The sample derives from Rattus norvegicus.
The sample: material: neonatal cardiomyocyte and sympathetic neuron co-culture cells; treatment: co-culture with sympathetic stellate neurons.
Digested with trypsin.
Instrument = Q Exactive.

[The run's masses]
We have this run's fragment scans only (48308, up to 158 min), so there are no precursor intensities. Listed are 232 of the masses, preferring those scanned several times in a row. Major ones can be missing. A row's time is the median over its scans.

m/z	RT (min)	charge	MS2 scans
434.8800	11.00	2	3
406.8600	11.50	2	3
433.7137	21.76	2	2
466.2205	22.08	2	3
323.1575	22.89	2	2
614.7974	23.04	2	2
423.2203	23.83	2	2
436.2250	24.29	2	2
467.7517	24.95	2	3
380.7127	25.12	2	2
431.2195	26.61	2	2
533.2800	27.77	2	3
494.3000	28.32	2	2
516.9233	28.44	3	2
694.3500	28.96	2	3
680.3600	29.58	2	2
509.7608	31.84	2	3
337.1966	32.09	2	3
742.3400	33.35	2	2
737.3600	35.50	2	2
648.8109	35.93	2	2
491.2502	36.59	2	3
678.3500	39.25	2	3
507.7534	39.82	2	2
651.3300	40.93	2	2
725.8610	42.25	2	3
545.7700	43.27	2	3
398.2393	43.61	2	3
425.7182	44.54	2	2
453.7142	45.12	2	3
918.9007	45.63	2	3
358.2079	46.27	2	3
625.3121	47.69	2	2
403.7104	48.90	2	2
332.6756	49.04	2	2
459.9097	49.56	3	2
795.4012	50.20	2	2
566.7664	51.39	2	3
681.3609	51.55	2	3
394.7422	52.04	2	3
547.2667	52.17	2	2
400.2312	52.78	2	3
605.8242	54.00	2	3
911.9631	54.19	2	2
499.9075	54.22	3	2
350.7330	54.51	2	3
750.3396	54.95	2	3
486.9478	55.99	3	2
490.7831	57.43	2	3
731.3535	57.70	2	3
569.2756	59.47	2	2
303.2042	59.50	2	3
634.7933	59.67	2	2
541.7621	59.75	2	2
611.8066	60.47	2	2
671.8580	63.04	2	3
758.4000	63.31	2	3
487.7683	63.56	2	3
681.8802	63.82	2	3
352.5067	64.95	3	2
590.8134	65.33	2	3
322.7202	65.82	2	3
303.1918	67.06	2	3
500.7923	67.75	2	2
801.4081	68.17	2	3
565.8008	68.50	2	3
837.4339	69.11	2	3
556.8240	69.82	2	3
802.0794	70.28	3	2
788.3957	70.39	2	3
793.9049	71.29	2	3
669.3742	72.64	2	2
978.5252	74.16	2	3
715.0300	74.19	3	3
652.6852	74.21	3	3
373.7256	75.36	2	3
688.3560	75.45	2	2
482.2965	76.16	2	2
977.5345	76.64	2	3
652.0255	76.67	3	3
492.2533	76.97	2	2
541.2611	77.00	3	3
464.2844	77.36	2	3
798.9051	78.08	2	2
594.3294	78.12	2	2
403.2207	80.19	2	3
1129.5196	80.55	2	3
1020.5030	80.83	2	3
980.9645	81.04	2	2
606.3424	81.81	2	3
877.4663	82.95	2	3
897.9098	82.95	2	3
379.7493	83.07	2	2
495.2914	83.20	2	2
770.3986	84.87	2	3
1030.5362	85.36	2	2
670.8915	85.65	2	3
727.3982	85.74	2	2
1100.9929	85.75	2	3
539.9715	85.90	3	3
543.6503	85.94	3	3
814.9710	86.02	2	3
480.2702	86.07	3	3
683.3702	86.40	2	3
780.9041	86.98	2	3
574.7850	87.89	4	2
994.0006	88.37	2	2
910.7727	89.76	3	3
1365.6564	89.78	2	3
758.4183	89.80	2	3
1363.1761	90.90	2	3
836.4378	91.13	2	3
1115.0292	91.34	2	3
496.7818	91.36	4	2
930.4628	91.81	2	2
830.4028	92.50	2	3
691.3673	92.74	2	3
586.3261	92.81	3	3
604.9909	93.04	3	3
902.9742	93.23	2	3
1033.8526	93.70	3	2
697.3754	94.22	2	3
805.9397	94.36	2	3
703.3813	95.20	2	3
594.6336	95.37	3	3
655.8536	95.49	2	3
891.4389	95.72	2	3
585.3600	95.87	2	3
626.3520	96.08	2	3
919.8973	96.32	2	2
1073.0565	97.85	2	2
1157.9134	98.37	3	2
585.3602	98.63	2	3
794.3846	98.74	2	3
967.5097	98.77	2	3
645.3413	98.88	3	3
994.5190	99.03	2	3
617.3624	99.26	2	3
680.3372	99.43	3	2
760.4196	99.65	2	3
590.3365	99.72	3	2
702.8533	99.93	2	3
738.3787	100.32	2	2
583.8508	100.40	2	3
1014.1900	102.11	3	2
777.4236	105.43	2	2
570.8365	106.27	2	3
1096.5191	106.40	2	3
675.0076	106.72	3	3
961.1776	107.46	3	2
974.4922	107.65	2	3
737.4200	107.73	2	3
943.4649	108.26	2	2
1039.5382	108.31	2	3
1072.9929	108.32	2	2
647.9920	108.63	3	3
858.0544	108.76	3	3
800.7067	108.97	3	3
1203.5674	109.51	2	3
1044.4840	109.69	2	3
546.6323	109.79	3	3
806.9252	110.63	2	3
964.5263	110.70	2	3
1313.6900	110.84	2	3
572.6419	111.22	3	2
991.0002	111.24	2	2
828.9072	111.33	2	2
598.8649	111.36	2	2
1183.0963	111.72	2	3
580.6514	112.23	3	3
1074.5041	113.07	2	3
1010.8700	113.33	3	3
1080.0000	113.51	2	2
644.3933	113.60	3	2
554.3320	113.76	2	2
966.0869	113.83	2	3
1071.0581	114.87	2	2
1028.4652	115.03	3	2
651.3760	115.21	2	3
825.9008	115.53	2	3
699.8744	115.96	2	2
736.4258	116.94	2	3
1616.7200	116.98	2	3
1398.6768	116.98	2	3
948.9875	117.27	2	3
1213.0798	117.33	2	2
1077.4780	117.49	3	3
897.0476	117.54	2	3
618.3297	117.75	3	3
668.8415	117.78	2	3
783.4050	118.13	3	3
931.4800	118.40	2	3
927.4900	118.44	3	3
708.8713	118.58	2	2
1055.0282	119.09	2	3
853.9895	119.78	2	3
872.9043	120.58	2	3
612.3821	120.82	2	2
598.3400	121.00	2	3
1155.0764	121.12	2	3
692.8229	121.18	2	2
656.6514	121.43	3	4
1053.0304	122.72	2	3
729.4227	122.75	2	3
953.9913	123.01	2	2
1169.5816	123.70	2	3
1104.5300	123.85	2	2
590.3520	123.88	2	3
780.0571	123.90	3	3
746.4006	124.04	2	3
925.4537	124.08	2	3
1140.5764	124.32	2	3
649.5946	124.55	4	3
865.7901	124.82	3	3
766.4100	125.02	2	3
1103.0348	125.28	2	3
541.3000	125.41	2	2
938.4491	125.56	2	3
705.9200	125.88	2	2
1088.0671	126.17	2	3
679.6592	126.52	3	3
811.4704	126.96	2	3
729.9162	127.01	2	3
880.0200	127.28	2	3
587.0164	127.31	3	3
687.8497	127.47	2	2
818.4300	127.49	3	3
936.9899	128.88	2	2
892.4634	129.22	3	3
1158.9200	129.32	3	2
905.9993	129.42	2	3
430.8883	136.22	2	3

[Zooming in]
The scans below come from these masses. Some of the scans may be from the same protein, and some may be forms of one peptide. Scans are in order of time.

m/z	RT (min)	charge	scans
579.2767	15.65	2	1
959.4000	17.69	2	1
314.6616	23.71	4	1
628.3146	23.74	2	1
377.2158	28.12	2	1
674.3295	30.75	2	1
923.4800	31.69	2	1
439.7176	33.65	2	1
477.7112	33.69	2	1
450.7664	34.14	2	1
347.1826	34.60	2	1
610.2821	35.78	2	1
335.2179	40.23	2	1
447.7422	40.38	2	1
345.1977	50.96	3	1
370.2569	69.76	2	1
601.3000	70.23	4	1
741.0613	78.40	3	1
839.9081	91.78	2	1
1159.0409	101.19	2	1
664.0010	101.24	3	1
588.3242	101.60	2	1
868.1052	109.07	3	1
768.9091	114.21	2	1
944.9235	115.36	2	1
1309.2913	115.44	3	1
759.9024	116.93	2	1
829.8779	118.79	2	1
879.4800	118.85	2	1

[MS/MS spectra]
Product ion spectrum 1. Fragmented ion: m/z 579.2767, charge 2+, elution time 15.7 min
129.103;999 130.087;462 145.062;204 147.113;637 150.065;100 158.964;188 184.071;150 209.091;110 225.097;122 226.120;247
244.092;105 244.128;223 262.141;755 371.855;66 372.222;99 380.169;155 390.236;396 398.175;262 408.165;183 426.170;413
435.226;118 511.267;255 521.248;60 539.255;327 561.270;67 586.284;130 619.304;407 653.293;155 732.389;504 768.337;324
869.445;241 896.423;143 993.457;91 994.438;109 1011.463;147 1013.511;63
Best hit: GSGSHLNDKDK (probable, 90%)
Source protein: Basigin (Bsg, P26453)
Peak identities: y1-18 129.10, y1-17 130.09, b2 145.06, y1 147.11, b3-18 184.07, int SH 225.10, y2-18 244.13, y2 262.14, y3-18 372.22, y3 390.24, b5-18 408.17, b5 426.17, y7^2 435.23, a6 511.27, b6-18 521.25, b6 539.26, y5 619.30, b7 653.29, y6 732.39, b8 768.34, y7 869.45, b9 896.42, b10-18 993.46, b10-17 994.44, b10 1011.46, y9 1013.51

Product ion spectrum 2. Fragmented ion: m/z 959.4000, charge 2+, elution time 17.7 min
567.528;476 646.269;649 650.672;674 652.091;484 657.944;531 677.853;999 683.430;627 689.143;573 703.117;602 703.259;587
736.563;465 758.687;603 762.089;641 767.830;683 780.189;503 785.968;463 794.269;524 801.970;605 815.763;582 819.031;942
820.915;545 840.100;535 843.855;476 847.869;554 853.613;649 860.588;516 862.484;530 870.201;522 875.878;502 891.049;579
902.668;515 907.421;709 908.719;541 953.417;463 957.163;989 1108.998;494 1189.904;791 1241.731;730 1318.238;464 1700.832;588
Best hit: unknown

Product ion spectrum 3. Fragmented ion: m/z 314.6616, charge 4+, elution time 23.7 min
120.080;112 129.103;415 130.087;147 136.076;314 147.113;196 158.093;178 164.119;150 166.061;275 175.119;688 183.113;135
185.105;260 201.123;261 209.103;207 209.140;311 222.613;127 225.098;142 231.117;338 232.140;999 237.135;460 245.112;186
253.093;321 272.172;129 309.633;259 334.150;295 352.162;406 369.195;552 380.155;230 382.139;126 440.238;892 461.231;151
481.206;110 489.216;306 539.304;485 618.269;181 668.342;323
Best hit: VHVDHEVAHGR (confident, 99%)
Source protein: Elongator complex protein 1 (Elp1, Q8VHU4)
Peak identities: y1-17 158.09, y1 175.12, y3^2 185.11, int AH 209.10, a2 209.14, int DH-28 225.10, y2 232.14, b2 237.14, int DH 253.09, int HVD 352.16, y3 369.20, int DHE 382.14, y4 440.24, int VDHE 481.21, int HVDH 489.22, y5 539.30, y6 668.34

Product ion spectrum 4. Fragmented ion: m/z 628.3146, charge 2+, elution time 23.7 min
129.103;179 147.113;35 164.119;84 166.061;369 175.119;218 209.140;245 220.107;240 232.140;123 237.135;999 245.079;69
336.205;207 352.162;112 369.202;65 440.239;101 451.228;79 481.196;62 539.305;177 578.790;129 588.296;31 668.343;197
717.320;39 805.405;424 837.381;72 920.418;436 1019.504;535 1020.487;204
Same neutral mass as scan 3, in a different charge state and at about the same time. Shared peaks include that scan's b2, y1, y2, y3, y4, y5 and y6.
Best hit: VHVDHEVAHGR (confident, 99%)
Source protein: Elongator complex protein 1 (Elp1, Q8VHU4)
Peak identities: y1 175.12, a2 209.14, y2 232.14, b2 237.14, b3 336.21, int HVD 352.16, y3 369.20, y4 440.24, b4 451.23, y5 539.31, y10^2 578.79, b5 588.30, y6 668.34, b6 717.32, y7 805.41, y8 920.42, y9 1019.50

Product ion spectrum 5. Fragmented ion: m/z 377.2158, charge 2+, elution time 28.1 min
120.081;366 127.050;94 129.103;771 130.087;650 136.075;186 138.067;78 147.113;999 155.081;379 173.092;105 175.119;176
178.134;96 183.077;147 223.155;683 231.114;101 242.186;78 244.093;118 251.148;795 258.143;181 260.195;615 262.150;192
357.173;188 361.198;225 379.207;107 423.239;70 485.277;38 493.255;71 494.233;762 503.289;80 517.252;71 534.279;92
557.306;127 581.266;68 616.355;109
Best hit: HLGN[Deamidated]AIK (likely, 80%); else other (unlikely, 20%)
Source protein: Nuclear pore complex protein Nup88 (Nup88, O08658), if the peptide is right
Peak identities: y1-18 129.10, y1-17 130.09, y1 147.11, a2 223.16, y2-18 242.19, int GN[Deamidated]A 244.09, b2 251.15, y2 260.20, int LGN[Deamidated]A 357.17, b5 494.23, y5 503.29, y6 616.36

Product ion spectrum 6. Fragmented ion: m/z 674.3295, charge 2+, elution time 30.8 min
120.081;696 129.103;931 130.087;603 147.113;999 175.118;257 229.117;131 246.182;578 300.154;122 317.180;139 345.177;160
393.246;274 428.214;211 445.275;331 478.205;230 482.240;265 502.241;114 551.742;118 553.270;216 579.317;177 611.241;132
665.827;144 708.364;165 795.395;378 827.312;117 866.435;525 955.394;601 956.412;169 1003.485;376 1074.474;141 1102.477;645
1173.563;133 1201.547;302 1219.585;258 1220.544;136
Best hit: KSEHASEGEFVK (confident, 99%)
Source protein: Basigin (Bsg, P26453)
Peak identities: imm F 120.08, y1-18 129.10, y1-17 130.09, y1 147.11, y2 246.18, a3 317.18, b3 345.18, y3 393.25, b9^2 478.21, b4 482.24, y9^2 502.24, b10^2 551.74, b5 553.27, y5 579.32, prec-17^2 665.83, y6 708.36, y7 795.40, y8 866.44, b9 955.39, y9 1003.49, b10 1102.48, b11 1201.55

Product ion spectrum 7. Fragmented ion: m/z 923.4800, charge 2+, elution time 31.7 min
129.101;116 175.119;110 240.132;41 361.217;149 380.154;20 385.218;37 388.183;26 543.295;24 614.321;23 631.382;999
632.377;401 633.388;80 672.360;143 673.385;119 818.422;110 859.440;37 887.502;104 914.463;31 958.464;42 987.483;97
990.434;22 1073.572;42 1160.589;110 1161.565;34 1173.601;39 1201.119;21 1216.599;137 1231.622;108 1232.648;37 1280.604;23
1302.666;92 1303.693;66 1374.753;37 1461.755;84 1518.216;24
Best hit: KQQSAAASADSKPVDVSR selected as M+1 (confident, 99%)
Source protein: Aminoacyl tRNA synthetase complex-interacting multifunctional protein 1 (Aimp1, Q4G079)
Peak identities: y1 175.12, b2-17 240.13, y3 361.22, b3 385.22, b5 543.30, b6 614.32, y6 672.36, y8 887.50, prec-17^2 914.46, b10 958.46, y10 1073.57, y11 1160.59, b12 1173.60, y12 1231.62, y13 1302.67

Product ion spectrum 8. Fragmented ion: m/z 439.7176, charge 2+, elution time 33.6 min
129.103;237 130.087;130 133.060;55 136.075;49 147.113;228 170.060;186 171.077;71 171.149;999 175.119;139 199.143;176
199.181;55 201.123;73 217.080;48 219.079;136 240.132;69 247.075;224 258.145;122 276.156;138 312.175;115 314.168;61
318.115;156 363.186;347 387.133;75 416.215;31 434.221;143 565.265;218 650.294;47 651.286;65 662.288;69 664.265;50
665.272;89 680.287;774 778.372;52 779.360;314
Best hit: VVDMASEK (confident, 99%)
Source protein: SAP domain-containing ribonucleoprotein (Sarnp, Q498U4)
Peak identities: y1-18 129.10, y1-17 130.09, y1 147.11, a2 171.15, b2 199.14, int SE 217.08, int DM-28 219.08, int DM 247.08, y2-18 258.15, y2 276.16, b3 314.17, y3 363.19, y4-18 416.22, y4 434.22, y5 565.27, y6-18 662.29, y6 680.29, y7 779.36

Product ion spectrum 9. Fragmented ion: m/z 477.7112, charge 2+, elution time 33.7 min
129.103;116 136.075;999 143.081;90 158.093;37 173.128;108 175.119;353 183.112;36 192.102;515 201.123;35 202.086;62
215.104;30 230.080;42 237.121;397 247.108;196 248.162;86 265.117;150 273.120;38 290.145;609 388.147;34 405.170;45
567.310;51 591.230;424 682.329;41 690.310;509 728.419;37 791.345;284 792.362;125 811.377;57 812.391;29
Best hit: YTVDADDR (confident, 99%)
Source protein: Basigin (Bsg, P26453)
Peak identities: imm Y 136.08, y1-17 158.09, int TV-28 173.13, y1 175.12, int TV-18 183.11, int TV 201.12, int VD 215.10, a2 237.12, b2-18 247.11, b2 265.12, y2-17 273.12, y2 290.15, y3-17 388.15, y3 405.17, y5 591.23, y6 690.31, y7 791.35

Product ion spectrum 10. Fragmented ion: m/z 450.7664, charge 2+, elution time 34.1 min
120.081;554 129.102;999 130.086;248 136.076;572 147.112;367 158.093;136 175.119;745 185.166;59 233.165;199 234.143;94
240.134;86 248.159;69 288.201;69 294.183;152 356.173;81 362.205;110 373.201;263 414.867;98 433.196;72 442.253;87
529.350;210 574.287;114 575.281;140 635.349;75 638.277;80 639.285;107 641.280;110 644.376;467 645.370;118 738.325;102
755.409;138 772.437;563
Best hit: KQDQLLR (confident, 99%)
Source protein: Inositol polyphosphate 5-phosphatase K (Inpp5k, Q5XIU8)
Peak identities: y1-17 158.09, y1 175.12, b2-17 240.13, y2 288.20, prec-17^2 442.25, y4 529.35, y5 644.38, y6-17 755.41, y6 772.44

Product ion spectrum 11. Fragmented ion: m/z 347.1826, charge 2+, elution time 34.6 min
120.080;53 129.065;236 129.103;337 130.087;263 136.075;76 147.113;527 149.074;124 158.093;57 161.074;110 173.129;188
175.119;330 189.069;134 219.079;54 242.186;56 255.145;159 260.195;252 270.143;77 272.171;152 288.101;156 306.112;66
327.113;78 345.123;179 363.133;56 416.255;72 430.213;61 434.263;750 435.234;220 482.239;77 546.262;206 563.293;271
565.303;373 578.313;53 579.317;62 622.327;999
Best hit: AGMSSLK (confident, 99%)
Source protein: T-complex protein 1 subunit zeta (Cct6a, F7ELS2)
Peak identities: b2 129.07, y1-18 129.10, y1-17 130.09, y1 147.11, int GM-28 161.07, int GM 189.07, int MS 219.08, y2-18 242.19, y2 260.20, int MSS-18 288.10, int MSS 306.11, int GMSS 363.13, y4-18 416.26, y4 434.26, y5 565.30, y6 622.33

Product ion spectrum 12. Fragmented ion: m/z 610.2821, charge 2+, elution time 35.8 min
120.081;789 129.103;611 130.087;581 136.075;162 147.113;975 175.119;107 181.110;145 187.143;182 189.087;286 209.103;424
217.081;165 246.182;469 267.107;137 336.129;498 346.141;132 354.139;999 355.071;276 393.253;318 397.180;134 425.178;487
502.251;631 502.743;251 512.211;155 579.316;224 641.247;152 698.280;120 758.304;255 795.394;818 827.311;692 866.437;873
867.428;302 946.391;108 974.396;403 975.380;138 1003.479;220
Against scan 6, the neutral mass is about 128.09 Da lighter. Recurring here: scan 6's y1, y2, y3, y5, y7, y8, y9 and y9^2. Moved by the same mass: that scan's b3 to 217.08 (b2 here), b4 to 354.14 (b3 here), b5 to 425.18 (b4 here), b9 to 827.31 (b8 here), b10 to 974.40 (b9 here).
Best hit: SEHASEGEFVK (confident, 99%)
Source protein: Basigin (Bsg, P26453)
Peak identities: imm F 120.08, y1-18 129.10, y1-17 130.09, y1 147.11, int HA-28 181.11, a2 189.09, int HA 209.10, b2 217.08, y2 246.18, int EH 267.11, b3-18 336.13, b3 354.14, y3 393.25, b4 425.18, y9^2 502.25, b5 512.21, y5 579.32, b6 641.25, b7 698.28, y7 795.39, b8 827.31, y8 866.44, a9 946.39, b9 974.40, y9 1003.48

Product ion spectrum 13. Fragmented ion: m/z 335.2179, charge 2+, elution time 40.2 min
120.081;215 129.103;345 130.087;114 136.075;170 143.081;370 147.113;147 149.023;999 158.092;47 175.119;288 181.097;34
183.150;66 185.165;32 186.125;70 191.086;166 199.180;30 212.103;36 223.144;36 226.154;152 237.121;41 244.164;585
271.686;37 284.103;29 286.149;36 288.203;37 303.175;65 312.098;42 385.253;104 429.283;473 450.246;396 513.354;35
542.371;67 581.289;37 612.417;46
Best hit: AALVAPK (likely, 75%); else other (unlikely, 25%)
Source protein: a variant or close relative of Cytochrome P450 4F5 (Cyp4f5, P51870), if the peptide is right
Peak identities: y1-18 129.10, y1-17 130.09, b2 143.08, y1 147.11, y2-18 226.15, y2 244.16

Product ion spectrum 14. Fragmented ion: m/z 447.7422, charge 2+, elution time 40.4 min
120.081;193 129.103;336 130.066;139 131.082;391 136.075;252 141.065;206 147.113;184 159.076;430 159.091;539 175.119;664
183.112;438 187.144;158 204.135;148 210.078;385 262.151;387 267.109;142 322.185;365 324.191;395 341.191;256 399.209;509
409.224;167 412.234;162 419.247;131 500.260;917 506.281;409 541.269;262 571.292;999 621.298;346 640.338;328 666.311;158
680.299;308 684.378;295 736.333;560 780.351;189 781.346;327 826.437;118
Best hit: [Gln->pyro-Glu]-QVLATHSR (confident, 99%)
Source protein: Mitochondrial-processing peptidase subunit alpha (Pmpca, P20069)
Peak identities: y1 175.12, a2 183.11, y2 262.15, b3 324.19, y3 399.21, y4 500.26, y5 571.29, y6 684.38

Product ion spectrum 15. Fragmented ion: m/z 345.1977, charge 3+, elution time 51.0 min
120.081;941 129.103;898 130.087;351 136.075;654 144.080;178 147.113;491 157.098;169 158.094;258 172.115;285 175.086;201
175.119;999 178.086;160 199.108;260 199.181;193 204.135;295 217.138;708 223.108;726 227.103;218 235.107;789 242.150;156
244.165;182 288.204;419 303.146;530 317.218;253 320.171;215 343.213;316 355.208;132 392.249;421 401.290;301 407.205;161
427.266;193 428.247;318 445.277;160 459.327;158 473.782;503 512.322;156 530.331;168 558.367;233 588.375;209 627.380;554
Best hit: SYRPELIR (confident, 99%)
Source protein: D-aminoacyl-tRNA deacylase (Dtd1, B0K014)
Peak identities: imm Y 136.08, y1-17 158.09, y1 175.12, a2 223.11, y2 288.20, y6^2 392.25, y3 401.29, b3 407.21, y7^2 473.78, y4-18 512.32, y4 530.33, y5 627.38

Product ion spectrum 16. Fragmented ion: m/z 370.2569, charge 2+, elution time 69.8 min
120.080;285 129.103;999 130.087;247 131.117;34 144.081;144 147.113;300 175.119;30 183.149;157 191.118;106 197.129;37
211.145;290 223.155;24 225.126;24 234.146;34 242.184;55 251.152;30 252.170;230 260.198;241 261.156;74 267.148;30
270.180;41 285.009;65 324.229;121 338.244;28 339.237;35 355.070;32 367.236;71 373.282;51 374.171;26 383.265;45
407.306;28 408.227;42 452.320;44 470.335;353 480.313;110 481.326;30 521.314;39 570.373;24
Best hit: VLGPLLK (probable, 90%)
Source protein: a variant or close relative of Surfeit locus protein 1 (Surf4, A0A8L2UMZ7)
Peak identities: y1-18 129.10, y1-17 130.09, y1 147.11, a3 242.18, b3-18 252.17, y2 260.20, b3 270.18, int PLL 324.23, a4 339.24, b4 367.24, y3 373.28, y4 470.34, b5 480.31

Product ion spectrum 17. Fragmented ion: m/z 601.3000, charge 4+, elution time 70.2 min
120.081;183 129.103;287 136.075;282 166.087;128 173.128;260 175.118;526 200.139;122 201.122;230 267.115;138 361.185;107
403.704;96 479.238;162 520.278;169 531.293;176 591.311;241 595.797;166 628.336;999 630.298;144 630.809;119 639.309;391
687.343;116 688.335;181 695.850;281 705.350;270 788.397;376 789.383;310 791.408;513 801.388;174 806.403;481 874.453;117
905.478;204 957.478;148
Best hit: KEVYAHAGTTLQGKM[Oxidation]YITC[Carbamidomethyl]GR selected as M+2 (possible, 50%); else other (possible, 50%)
Source protein: Kelch-like protein 22 (Klhl22, D3ZZC3), if the peptide is right
Peak identities: imm Y 136.08, y1 175.12, b9^2 479.24, b4 520.28, b5 591.31, y14^2 801.39, b9 957.48

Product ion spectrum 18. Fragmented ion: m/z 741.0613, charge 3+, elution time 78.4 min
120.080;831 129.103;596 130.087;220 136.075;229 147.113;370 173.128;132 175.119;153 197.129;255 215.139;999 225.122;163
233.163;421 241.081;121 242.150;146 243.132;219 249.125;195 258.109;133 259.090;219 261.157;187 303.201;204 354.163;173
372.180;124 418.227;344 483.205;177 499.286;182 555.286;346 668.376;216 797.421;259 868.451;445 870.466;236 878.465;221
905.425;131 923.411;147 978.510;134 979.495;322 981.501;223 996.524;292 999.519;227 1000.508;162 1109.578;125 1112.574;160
Best hit: EIEELKQELIQAEIHN[Deamidated]GVK (confident, 98%)
Source protein: Aminoacyl tRNA synthetase complex-interacting multifunctional protein 1 (Aimp1, Q4G079)
Peak identities: y1-18 129.10, y1-17 130.09, y1 147.11, a2 215.14, b2-18 225.12, int EE-18 241.08, int IQ 242.15, b2 243.13, int QE 258.11, int EE 259.09, y3 303.20, b3-18 354.16, b3 372.18, y4 418.23, b4-18 483.21, int ELKQ 499.29, y5 555.29, y6 668.38, y7 797.42, y8 868.45, b7 870.47, y9-18 978.51, y9-17 979.50, b8-18 981.50, y9 996.52, b8 999.52, y10 1109.58, b9 1112.57

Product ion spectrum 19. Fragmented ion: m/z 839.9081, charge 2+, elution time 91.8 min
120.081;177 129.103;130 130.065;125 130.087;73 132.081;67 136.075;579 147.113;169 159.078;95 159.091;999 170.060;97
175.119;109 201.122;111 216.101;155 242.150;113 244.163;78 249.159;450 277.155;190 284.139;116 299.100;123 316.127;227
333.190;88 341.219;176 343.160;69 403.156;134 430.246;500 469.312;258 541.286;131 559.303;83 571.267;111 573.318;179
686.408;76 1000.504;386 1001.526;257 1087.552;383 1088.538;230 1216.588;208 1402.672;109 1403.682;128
Best hit: YLWESPSSAVEPWK (confident, 99%)
Source protein: Elongator complex protein 1 (Elp1, Q8VHU4)
Peak identities: y1-18 129.10, y1-17 130.09, imm Y 136.08, y1 147.11, int SA 159.08, imm W 159.09, a2 249.16, b2 277.16, int PW 284.14, int WE 316.13, y2 333.19, int PSSA 343.16, y3 430.25, y4-18 541.29, y9 1000.50, y10 1087.55, y11 1216.59, y12 1402.67, y12 M+1 1403.68

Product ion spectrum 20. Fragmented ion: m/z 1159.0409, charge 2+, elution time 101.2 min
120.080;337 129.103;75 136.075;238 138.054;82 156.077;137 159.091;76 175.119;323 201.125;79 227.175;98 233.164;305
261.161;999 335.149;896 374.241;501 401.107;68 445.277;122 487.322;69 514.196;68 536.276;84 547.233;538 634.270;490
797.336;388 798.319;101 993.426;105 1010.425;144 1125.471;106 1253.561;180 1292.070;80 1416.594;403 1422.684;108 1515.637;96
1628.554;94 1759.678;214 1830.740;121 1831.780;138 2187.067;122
Best hit: LFLLADEVYQDNVYSPDC[Carbamidomethyl]R (confident, 99%)
Source protein: alanine transaminase (Gpt2_predicted, A6KDD8)
Peak identities: imm F 120.08, imm Y 136.08, y1 175.12, int LL 227.18, a2 233.16, b2 261.16, y2 335.15, b3 374.24, b4 487.32, y4 547.23, y5 634.27, y6 797.34, y8-17 993.43, y8 1010.43, y9 1125.47, y11 1416.59, y12 1515.64, y15 1830.74

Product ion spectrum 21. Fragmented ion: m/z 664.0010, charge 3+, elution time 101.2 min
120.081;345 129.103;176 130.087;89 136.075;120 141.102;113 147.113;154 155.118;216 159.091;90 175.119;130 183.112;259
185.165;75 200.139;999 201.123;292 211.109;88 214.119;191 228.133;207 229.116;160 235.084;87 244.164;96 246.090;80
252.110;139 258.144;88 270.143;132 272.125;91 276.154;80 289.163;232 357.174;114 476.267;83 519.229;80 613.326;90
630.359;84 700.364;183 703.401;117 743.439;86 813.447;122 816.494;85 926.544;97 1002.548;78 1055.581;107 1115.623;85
Best hit: NIEVMNSFELLSHTVEK (confident, 99%)
Source protein: COP9 signalosome complex subunit 6 (Cops6, A0ABK0L7E1)
Peak identities: imm F 120.08, y1-18 129.10, y1-17 130.09, y1 147.11, int LS-18 183.11, a2 200.14, int LS 201.12, b2-17 211.11, b2 228.13, int EV 229.12, int MN 246.09, y2-18 258.14, y2 276.15, b3 357.17, y4 476.27, y5 613.33, y6 700.36, y7 813.45, y8 926.54, y9 1055.58

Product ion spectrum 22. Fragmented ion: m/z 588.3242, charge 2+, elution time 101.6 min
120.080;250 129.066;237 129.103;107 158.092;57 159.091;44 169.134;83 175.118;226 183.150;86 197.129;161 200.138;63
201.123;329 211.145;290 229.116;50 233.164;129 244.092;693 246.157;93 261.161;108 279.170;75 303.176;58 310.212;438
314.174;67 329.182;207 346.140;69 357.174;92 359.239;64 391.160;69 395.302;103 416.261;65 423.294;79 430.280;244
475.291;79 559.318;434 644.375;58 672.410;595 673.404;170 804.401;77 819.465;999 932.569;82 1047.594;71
Best hit: GADIFLEALAR (confident, 99%)
Source protein: Glycogen [starch] synthase, muscle (Gys1, A2RRU1)
Peak identities: imm F 120.08, b2 129.07, y1-17 158.09, y1 175.12, int DI-28 201.12, int DI 229.12, int IF-28 233.16, b3 244.09, y2 246.16, int IF 261.16, int LEA 314.17, a4 329.18, b4 357.17, y3 359.24, y4 430.28, y5 559.32, y6 672.41, y7 819.47, y8 932.57, y9 1047.59

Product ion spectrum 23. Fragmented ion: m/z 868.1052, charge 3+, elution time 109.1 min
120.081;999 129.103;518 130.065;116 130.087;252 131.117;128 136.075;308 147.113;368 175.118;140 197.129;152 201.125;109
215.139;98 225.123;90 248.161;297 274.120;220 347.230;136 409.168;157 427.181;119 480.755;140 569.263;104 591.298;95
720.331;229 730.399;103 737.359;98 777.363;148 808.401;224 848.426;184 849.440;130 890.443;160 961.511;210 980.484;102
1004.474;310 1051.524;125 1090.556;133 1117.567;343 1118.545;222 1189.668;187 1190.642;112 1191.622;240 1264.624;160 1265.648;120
Best hit: [Gln->pyro-Glu]-QIDSVNHLNLFFTELKEEDVTK (confident, 99%)
Source protein: Elongator complex protein 1 (Elp1, Q8VHU4)
Peak identities: imm F 120.08, y1-18 129.10, y1-17 130.09, y1 147.11, a2 197.13, int VT 201.13, b2 225.12, y2 248.16, y3 347.23, b4-18 409.17, b4 427.18, y5 591.30, y6 720.33, b7 777.36, y7 848.43, b8 890.44, y8 961.51, b9 1004.47, y9 1090.56, b10 1117.57, y10 1191.62, b11 1264.62

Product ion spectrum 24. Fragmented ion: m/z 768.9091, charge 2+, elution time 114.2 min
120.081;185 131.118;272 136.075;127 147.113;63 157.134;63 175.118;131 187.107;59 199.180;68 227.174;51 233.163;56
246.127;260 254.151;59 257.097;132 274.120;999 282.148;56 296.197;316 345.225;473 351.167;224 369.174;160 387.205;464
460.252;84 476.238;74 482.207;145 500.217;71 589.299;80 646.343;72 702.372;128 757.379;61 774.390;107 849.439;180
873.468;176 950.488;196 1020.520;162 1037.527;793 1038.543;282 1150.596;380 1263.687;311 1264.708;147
Best hit: LC[Carbamidomethyl]LISTFLEDGIR (confident, 99%)
Source protein: Surfeit locus protein 1 (Surf4, A0A8L2UMZ7)
Peak identities: imm F 120.08, y1 175.12, int LI-28 199.18, int LI 227.17, a2 246.13, b2 274.12, y3 345.23, b3 387.21, y4 460.25, y5 589.30, y6 702.37, y7 849.44, y8 950.49, y9 1037.53, y10 1150.60, y11 1263.69

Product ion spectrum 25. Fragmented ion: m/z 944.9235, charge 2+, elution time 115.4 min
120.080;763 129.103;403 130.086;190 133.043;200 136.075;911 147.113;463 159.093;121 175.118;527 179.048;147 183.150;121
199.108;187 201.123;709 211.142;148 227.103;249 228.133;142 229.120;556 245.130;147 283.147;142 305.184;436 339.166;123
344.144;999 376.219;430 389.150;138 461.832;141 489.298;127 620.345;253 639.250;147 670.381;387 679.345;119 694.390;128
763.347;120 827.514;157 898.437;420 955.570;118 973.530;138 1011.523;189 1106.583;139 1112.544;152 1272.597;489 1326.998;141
Best hit: VEDLC[Carbamidomethyl]C[Carbamidomethyl]TLYDMLASAK (confident, 99%)
Source protein: Activating signal cointegrator 1 complex subunit 3 (Ascc3, F1LPQ2)
Peak identities: y1-18 129.10, y1-17 130.09, imm C(cam) 133.04, imm Y 136.08, y1 147.11, a2 201.12, b2 229.12, int ML 245.13, y3 305.18, b3 344.14, y4 376.22, int DLC[Carbamidomethyl] 389.15, y5 489.30, y6 620.35, y8 898.44, y9 1011.52, y11 1272.60

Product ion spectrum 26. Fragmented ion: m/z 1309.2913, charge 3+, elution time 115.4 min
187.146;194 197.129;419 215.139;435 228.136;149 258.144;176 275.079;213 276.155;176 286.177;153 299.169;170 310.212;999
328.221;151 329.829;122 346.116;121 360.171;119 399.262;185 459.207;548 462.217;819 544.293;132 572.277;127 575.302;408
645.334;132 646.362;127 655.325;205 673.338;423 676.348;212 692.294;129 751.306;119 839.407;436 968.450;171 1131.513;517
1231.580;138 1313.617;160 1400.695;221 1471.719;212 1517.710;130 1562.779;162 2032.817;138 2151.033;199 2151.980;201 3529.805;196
Best hit: LTLAC[Carbamidomethyl]GGIALNSFDDLNPDC[Carbamidomethyl]LGHAGLVYEYTLGEEK (probable, 90%)
Source protein: T-complex protein 1 subunit zeta (Cct6a, F7ELS2)
Peak identities: a2 187.15, b2-18 197.13, b2 215.14, int LN 228.14, y2-18 258.14, int C[Carbamidomethyl]GG 275.08, y2 276.16, int TLA 286.18, int ALN 299.17, b3-18 310.21, b3 328.22, int AC[Carbamidomethyl]GG 346.12, b4 399.26, y4 462.22, y5 575.30, a7 645.33, b7-18 655.33, b7 673.34, y6 676.35, y7 839.41, y8 968.45, y9 1131.51, y12 1400.70, y13 1471.72, y19 2151.03

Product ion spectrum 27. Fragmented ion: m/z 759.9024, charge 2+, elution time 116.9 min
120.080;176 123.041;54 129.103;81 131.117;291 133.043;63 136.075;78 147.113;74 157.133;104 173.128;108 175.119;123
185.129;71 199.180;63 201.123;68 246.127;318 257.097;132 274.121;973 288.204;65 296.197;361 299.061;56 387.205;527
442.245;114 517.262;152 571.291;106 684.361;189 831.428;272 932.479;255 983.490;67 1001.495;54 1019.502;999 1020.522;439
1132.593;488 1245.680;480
Relative to scan 24, this peptide measures about 18.01 Da lighter. The peaks in common include that scan's b2, b3 and y1. Moved by the same mass: scan 24's y4 to 442.25, y5 to 571.29, y6 to 684.36, y7 to 831.43, y8 to 932.48.
Best hit: LC[Carbamidomethyl]LISTFLED[Dehydrated]GIR (probable, 85%); else other (unlikely, 15%)
Source protein: Surfeit locus protein 1 (Surf4, A0A8L2UMZ7)
Peak identities: imm F 120.08, imm C(cam) 133.04, int IS-28 173.13, y1 175.12, int IS 201.12, a2 246.13, b2 274.12, y2 288.20, b3 387.21, y4 442.25, y5 571.29, y6 684.36, y7 831.43, y8 932.48, y9-18 1001.50, y9 1019.50, y10 1132.59, y11 1245.68

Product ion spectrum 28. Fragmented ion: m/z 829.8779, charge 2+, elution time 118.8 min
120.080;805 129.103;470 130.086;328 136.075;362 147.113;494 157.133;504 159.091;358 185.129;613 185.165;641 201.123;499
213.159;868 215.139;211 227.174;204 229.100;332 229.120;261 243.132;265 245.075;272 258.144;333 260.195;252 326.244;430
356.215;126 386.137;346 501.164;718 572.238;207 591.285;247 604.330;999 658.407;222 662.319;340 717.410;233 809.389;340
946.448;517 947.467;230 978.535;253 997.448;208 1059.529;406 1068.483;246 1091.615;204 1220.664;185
Best hit: C[Pyro-carbamidomethyl]IEDVIHFAWEEK (likely, 70%); else other (unlikely, 30%)
Source protein: alanine transaminase (Gpt2_predicted, A6KDD8), if the peptide is right
Peak identities: imm F 120.08, y1-18 129.10, y1-17 130.09, y1 147.11, imm W 159.09, int VI-28 185.17, int VI 213.16, int IE-28 215.14, a2 229.10, int IE 243.13, int ED 245.08, y2-18 258.14, b3 386.14, b4 501.16, y4 591.29, y5 662.32, y6 809.39, y7 946.45, b8 997.45, y8 1059.53, b9 1068.48

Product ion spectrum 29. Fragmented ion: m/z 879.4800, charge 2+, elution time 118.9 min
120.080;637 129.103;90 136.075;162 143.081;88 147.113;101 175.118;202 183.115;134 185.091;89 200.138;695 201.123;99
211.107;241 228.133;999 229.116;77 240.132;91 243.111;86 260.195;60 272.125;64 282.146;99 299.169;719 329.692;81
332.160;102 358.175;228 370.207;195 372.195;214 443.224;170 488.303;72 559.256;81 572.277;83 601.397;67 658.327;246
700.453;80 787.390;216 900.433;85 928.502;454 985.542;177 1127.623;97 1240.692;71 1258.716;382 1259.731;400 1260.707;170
Best hit: NLAAEPDFAQVLEVLK selected as M+1 (confident, 99%)
Source protein: N-sulfoglucosamine sulfohydrolase (Sgsh, A0A8I5ZZ84)
Peak identities: imm F 120.08, y1-18 129.10, int AA 143.08, y1 147.11, a2 200.14, int EV-28 201.12, b2-17 211.11, b2 228.13, int EV 229.12, y2 260.20, b3-17 282.15, b3 299.17, b4 370.21, y4 488.30, y5 601.40, y6 700.45, y11-18 1240.69, y11 1258.72

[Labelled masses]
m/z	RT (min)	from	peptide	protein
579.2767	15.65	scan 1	GSGSHLNDKDK	Bsg
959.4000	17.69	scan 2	unlabelled	-
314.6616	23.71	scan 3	VHVDHEVAHGR	Elp1
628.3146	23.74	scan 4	VHVDHEVAHGR	Elp1
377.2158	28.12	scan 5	HLGN[Deamidated]AIK (uncertain)	Nup88, if the peptide is right
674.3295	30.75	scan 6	KSEHASEGEFVK	Bsg
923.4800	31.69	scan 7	KQQSAAASADSKPVDVSR selected as M+1	Aimp1
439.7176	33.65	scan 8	VVDMASEK	Sarnp
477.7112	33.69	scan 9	YTVDADDR	Bsg
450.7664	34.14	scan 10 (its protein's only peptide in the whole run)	KQDQLLR	Inpp5k (rests on one peptide)
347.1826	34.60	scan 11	AGMSSLK	Cct6a
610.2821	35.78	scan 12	SEHASEGEFVK	Bsg
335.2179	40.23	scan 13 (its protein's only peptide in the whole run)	AALVAPK (uncertain)	a variant or close relative of Cyp4f5, if the peptide is right (rests on one peptide)
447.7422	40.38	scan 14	[Gln->pyro-Glu]-QVLATHSR	Pmpca
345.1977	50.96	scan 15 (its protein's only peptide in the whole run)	SYRPELIR	Dtd1 (rests on one peptide)
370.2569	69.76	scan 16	VLGPLLK	a variant or close relative of Surf4
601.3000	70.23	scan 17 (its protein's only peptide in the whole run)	KEVYAHAGTTLQGKM[Oxidation]YITC[Carbamidomethyl]GR selected as M+2 (only a guess)	Klhl22, if the peptide is right (rests on one peptide)
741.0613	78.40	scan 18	EIEELKQELIQAEIHN[Deamidated]GVK	Aimp1
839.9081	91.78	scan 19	YLWESPSSAVEPWK	Elp1
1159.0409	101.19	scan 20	LFLLADEVYQDNVYSPDC[Carbamidomethyl]R	alanine transaminase (A6KDD8)
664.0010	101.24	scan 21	NIEVMNSFELLSHTVEK	Cops6
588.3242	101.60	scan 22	GADIFLEALAR	Gys1
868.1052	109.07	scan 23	[Gln->pyro-Glu]-QIDSVNHLNLFFTELKEEDVTK	Elp1
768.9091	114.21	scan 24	LC[Carbamidomethyl]LISTFLEDGIR	Surf4
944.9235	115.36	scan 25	VEDLC[Carbamidomethyl]C[Carbamidomethyl]TLYDMLASAK	Ascc3
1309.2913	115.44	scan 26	LTLAC[Carbamidomethyl]GGIALNSFDDLNPDC[Carbamidomethyl]LGHAGLVYEYTLGEEK	Cct6a
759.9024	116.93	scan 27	LC[Carbamidomethyl]LISTFLED[Dehydrated]GIR	Surf4
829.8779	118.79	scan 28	C[Pyro-carbamidomethyl]IEDVIHFAWEEK (uncertain)	alanine transaminase (A6KDD8), if the peptide is right
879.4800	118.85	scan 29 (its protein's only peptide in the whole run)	NLAAEPDFAQVLEVLK selected as M+1	Sgsh (rests on one peptide)

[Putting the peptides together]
- Scans 1, 6, 9 and 12: 4 peptides of Basigin (Bsg, P26453). These scans cover residues 190-197, 228-239 and 370-380 of its 388 residues.
- Scans 3, 4, 19 and 23: 3 peptides of Elongator complex protein 1 (Elp1, Q8VHU4). These scans cover residues 580-593, 772-793 and 1150-1160 of its 1331 residues.
- Scans 7 and 18: 2 peptides of Aminoacyl tRNA synthetase complex-interacting multifunctional protein 1 (Aimp1, Q4G079). These scans cover residues 73-91 and 146-163 of its 321 residues.
- Scans 11 and 26: 2 peptides of T-complex protein 1 subunit zeta (Cct6a, F7ELS2). These scans cover residues 356-391 and 556-562 of its 563 residues.
- Scans 16, 24 and 27: 2 peptides of Surfeit locus protein 1 (Surf4, A0A8L2UMZ7) or of its close relatives.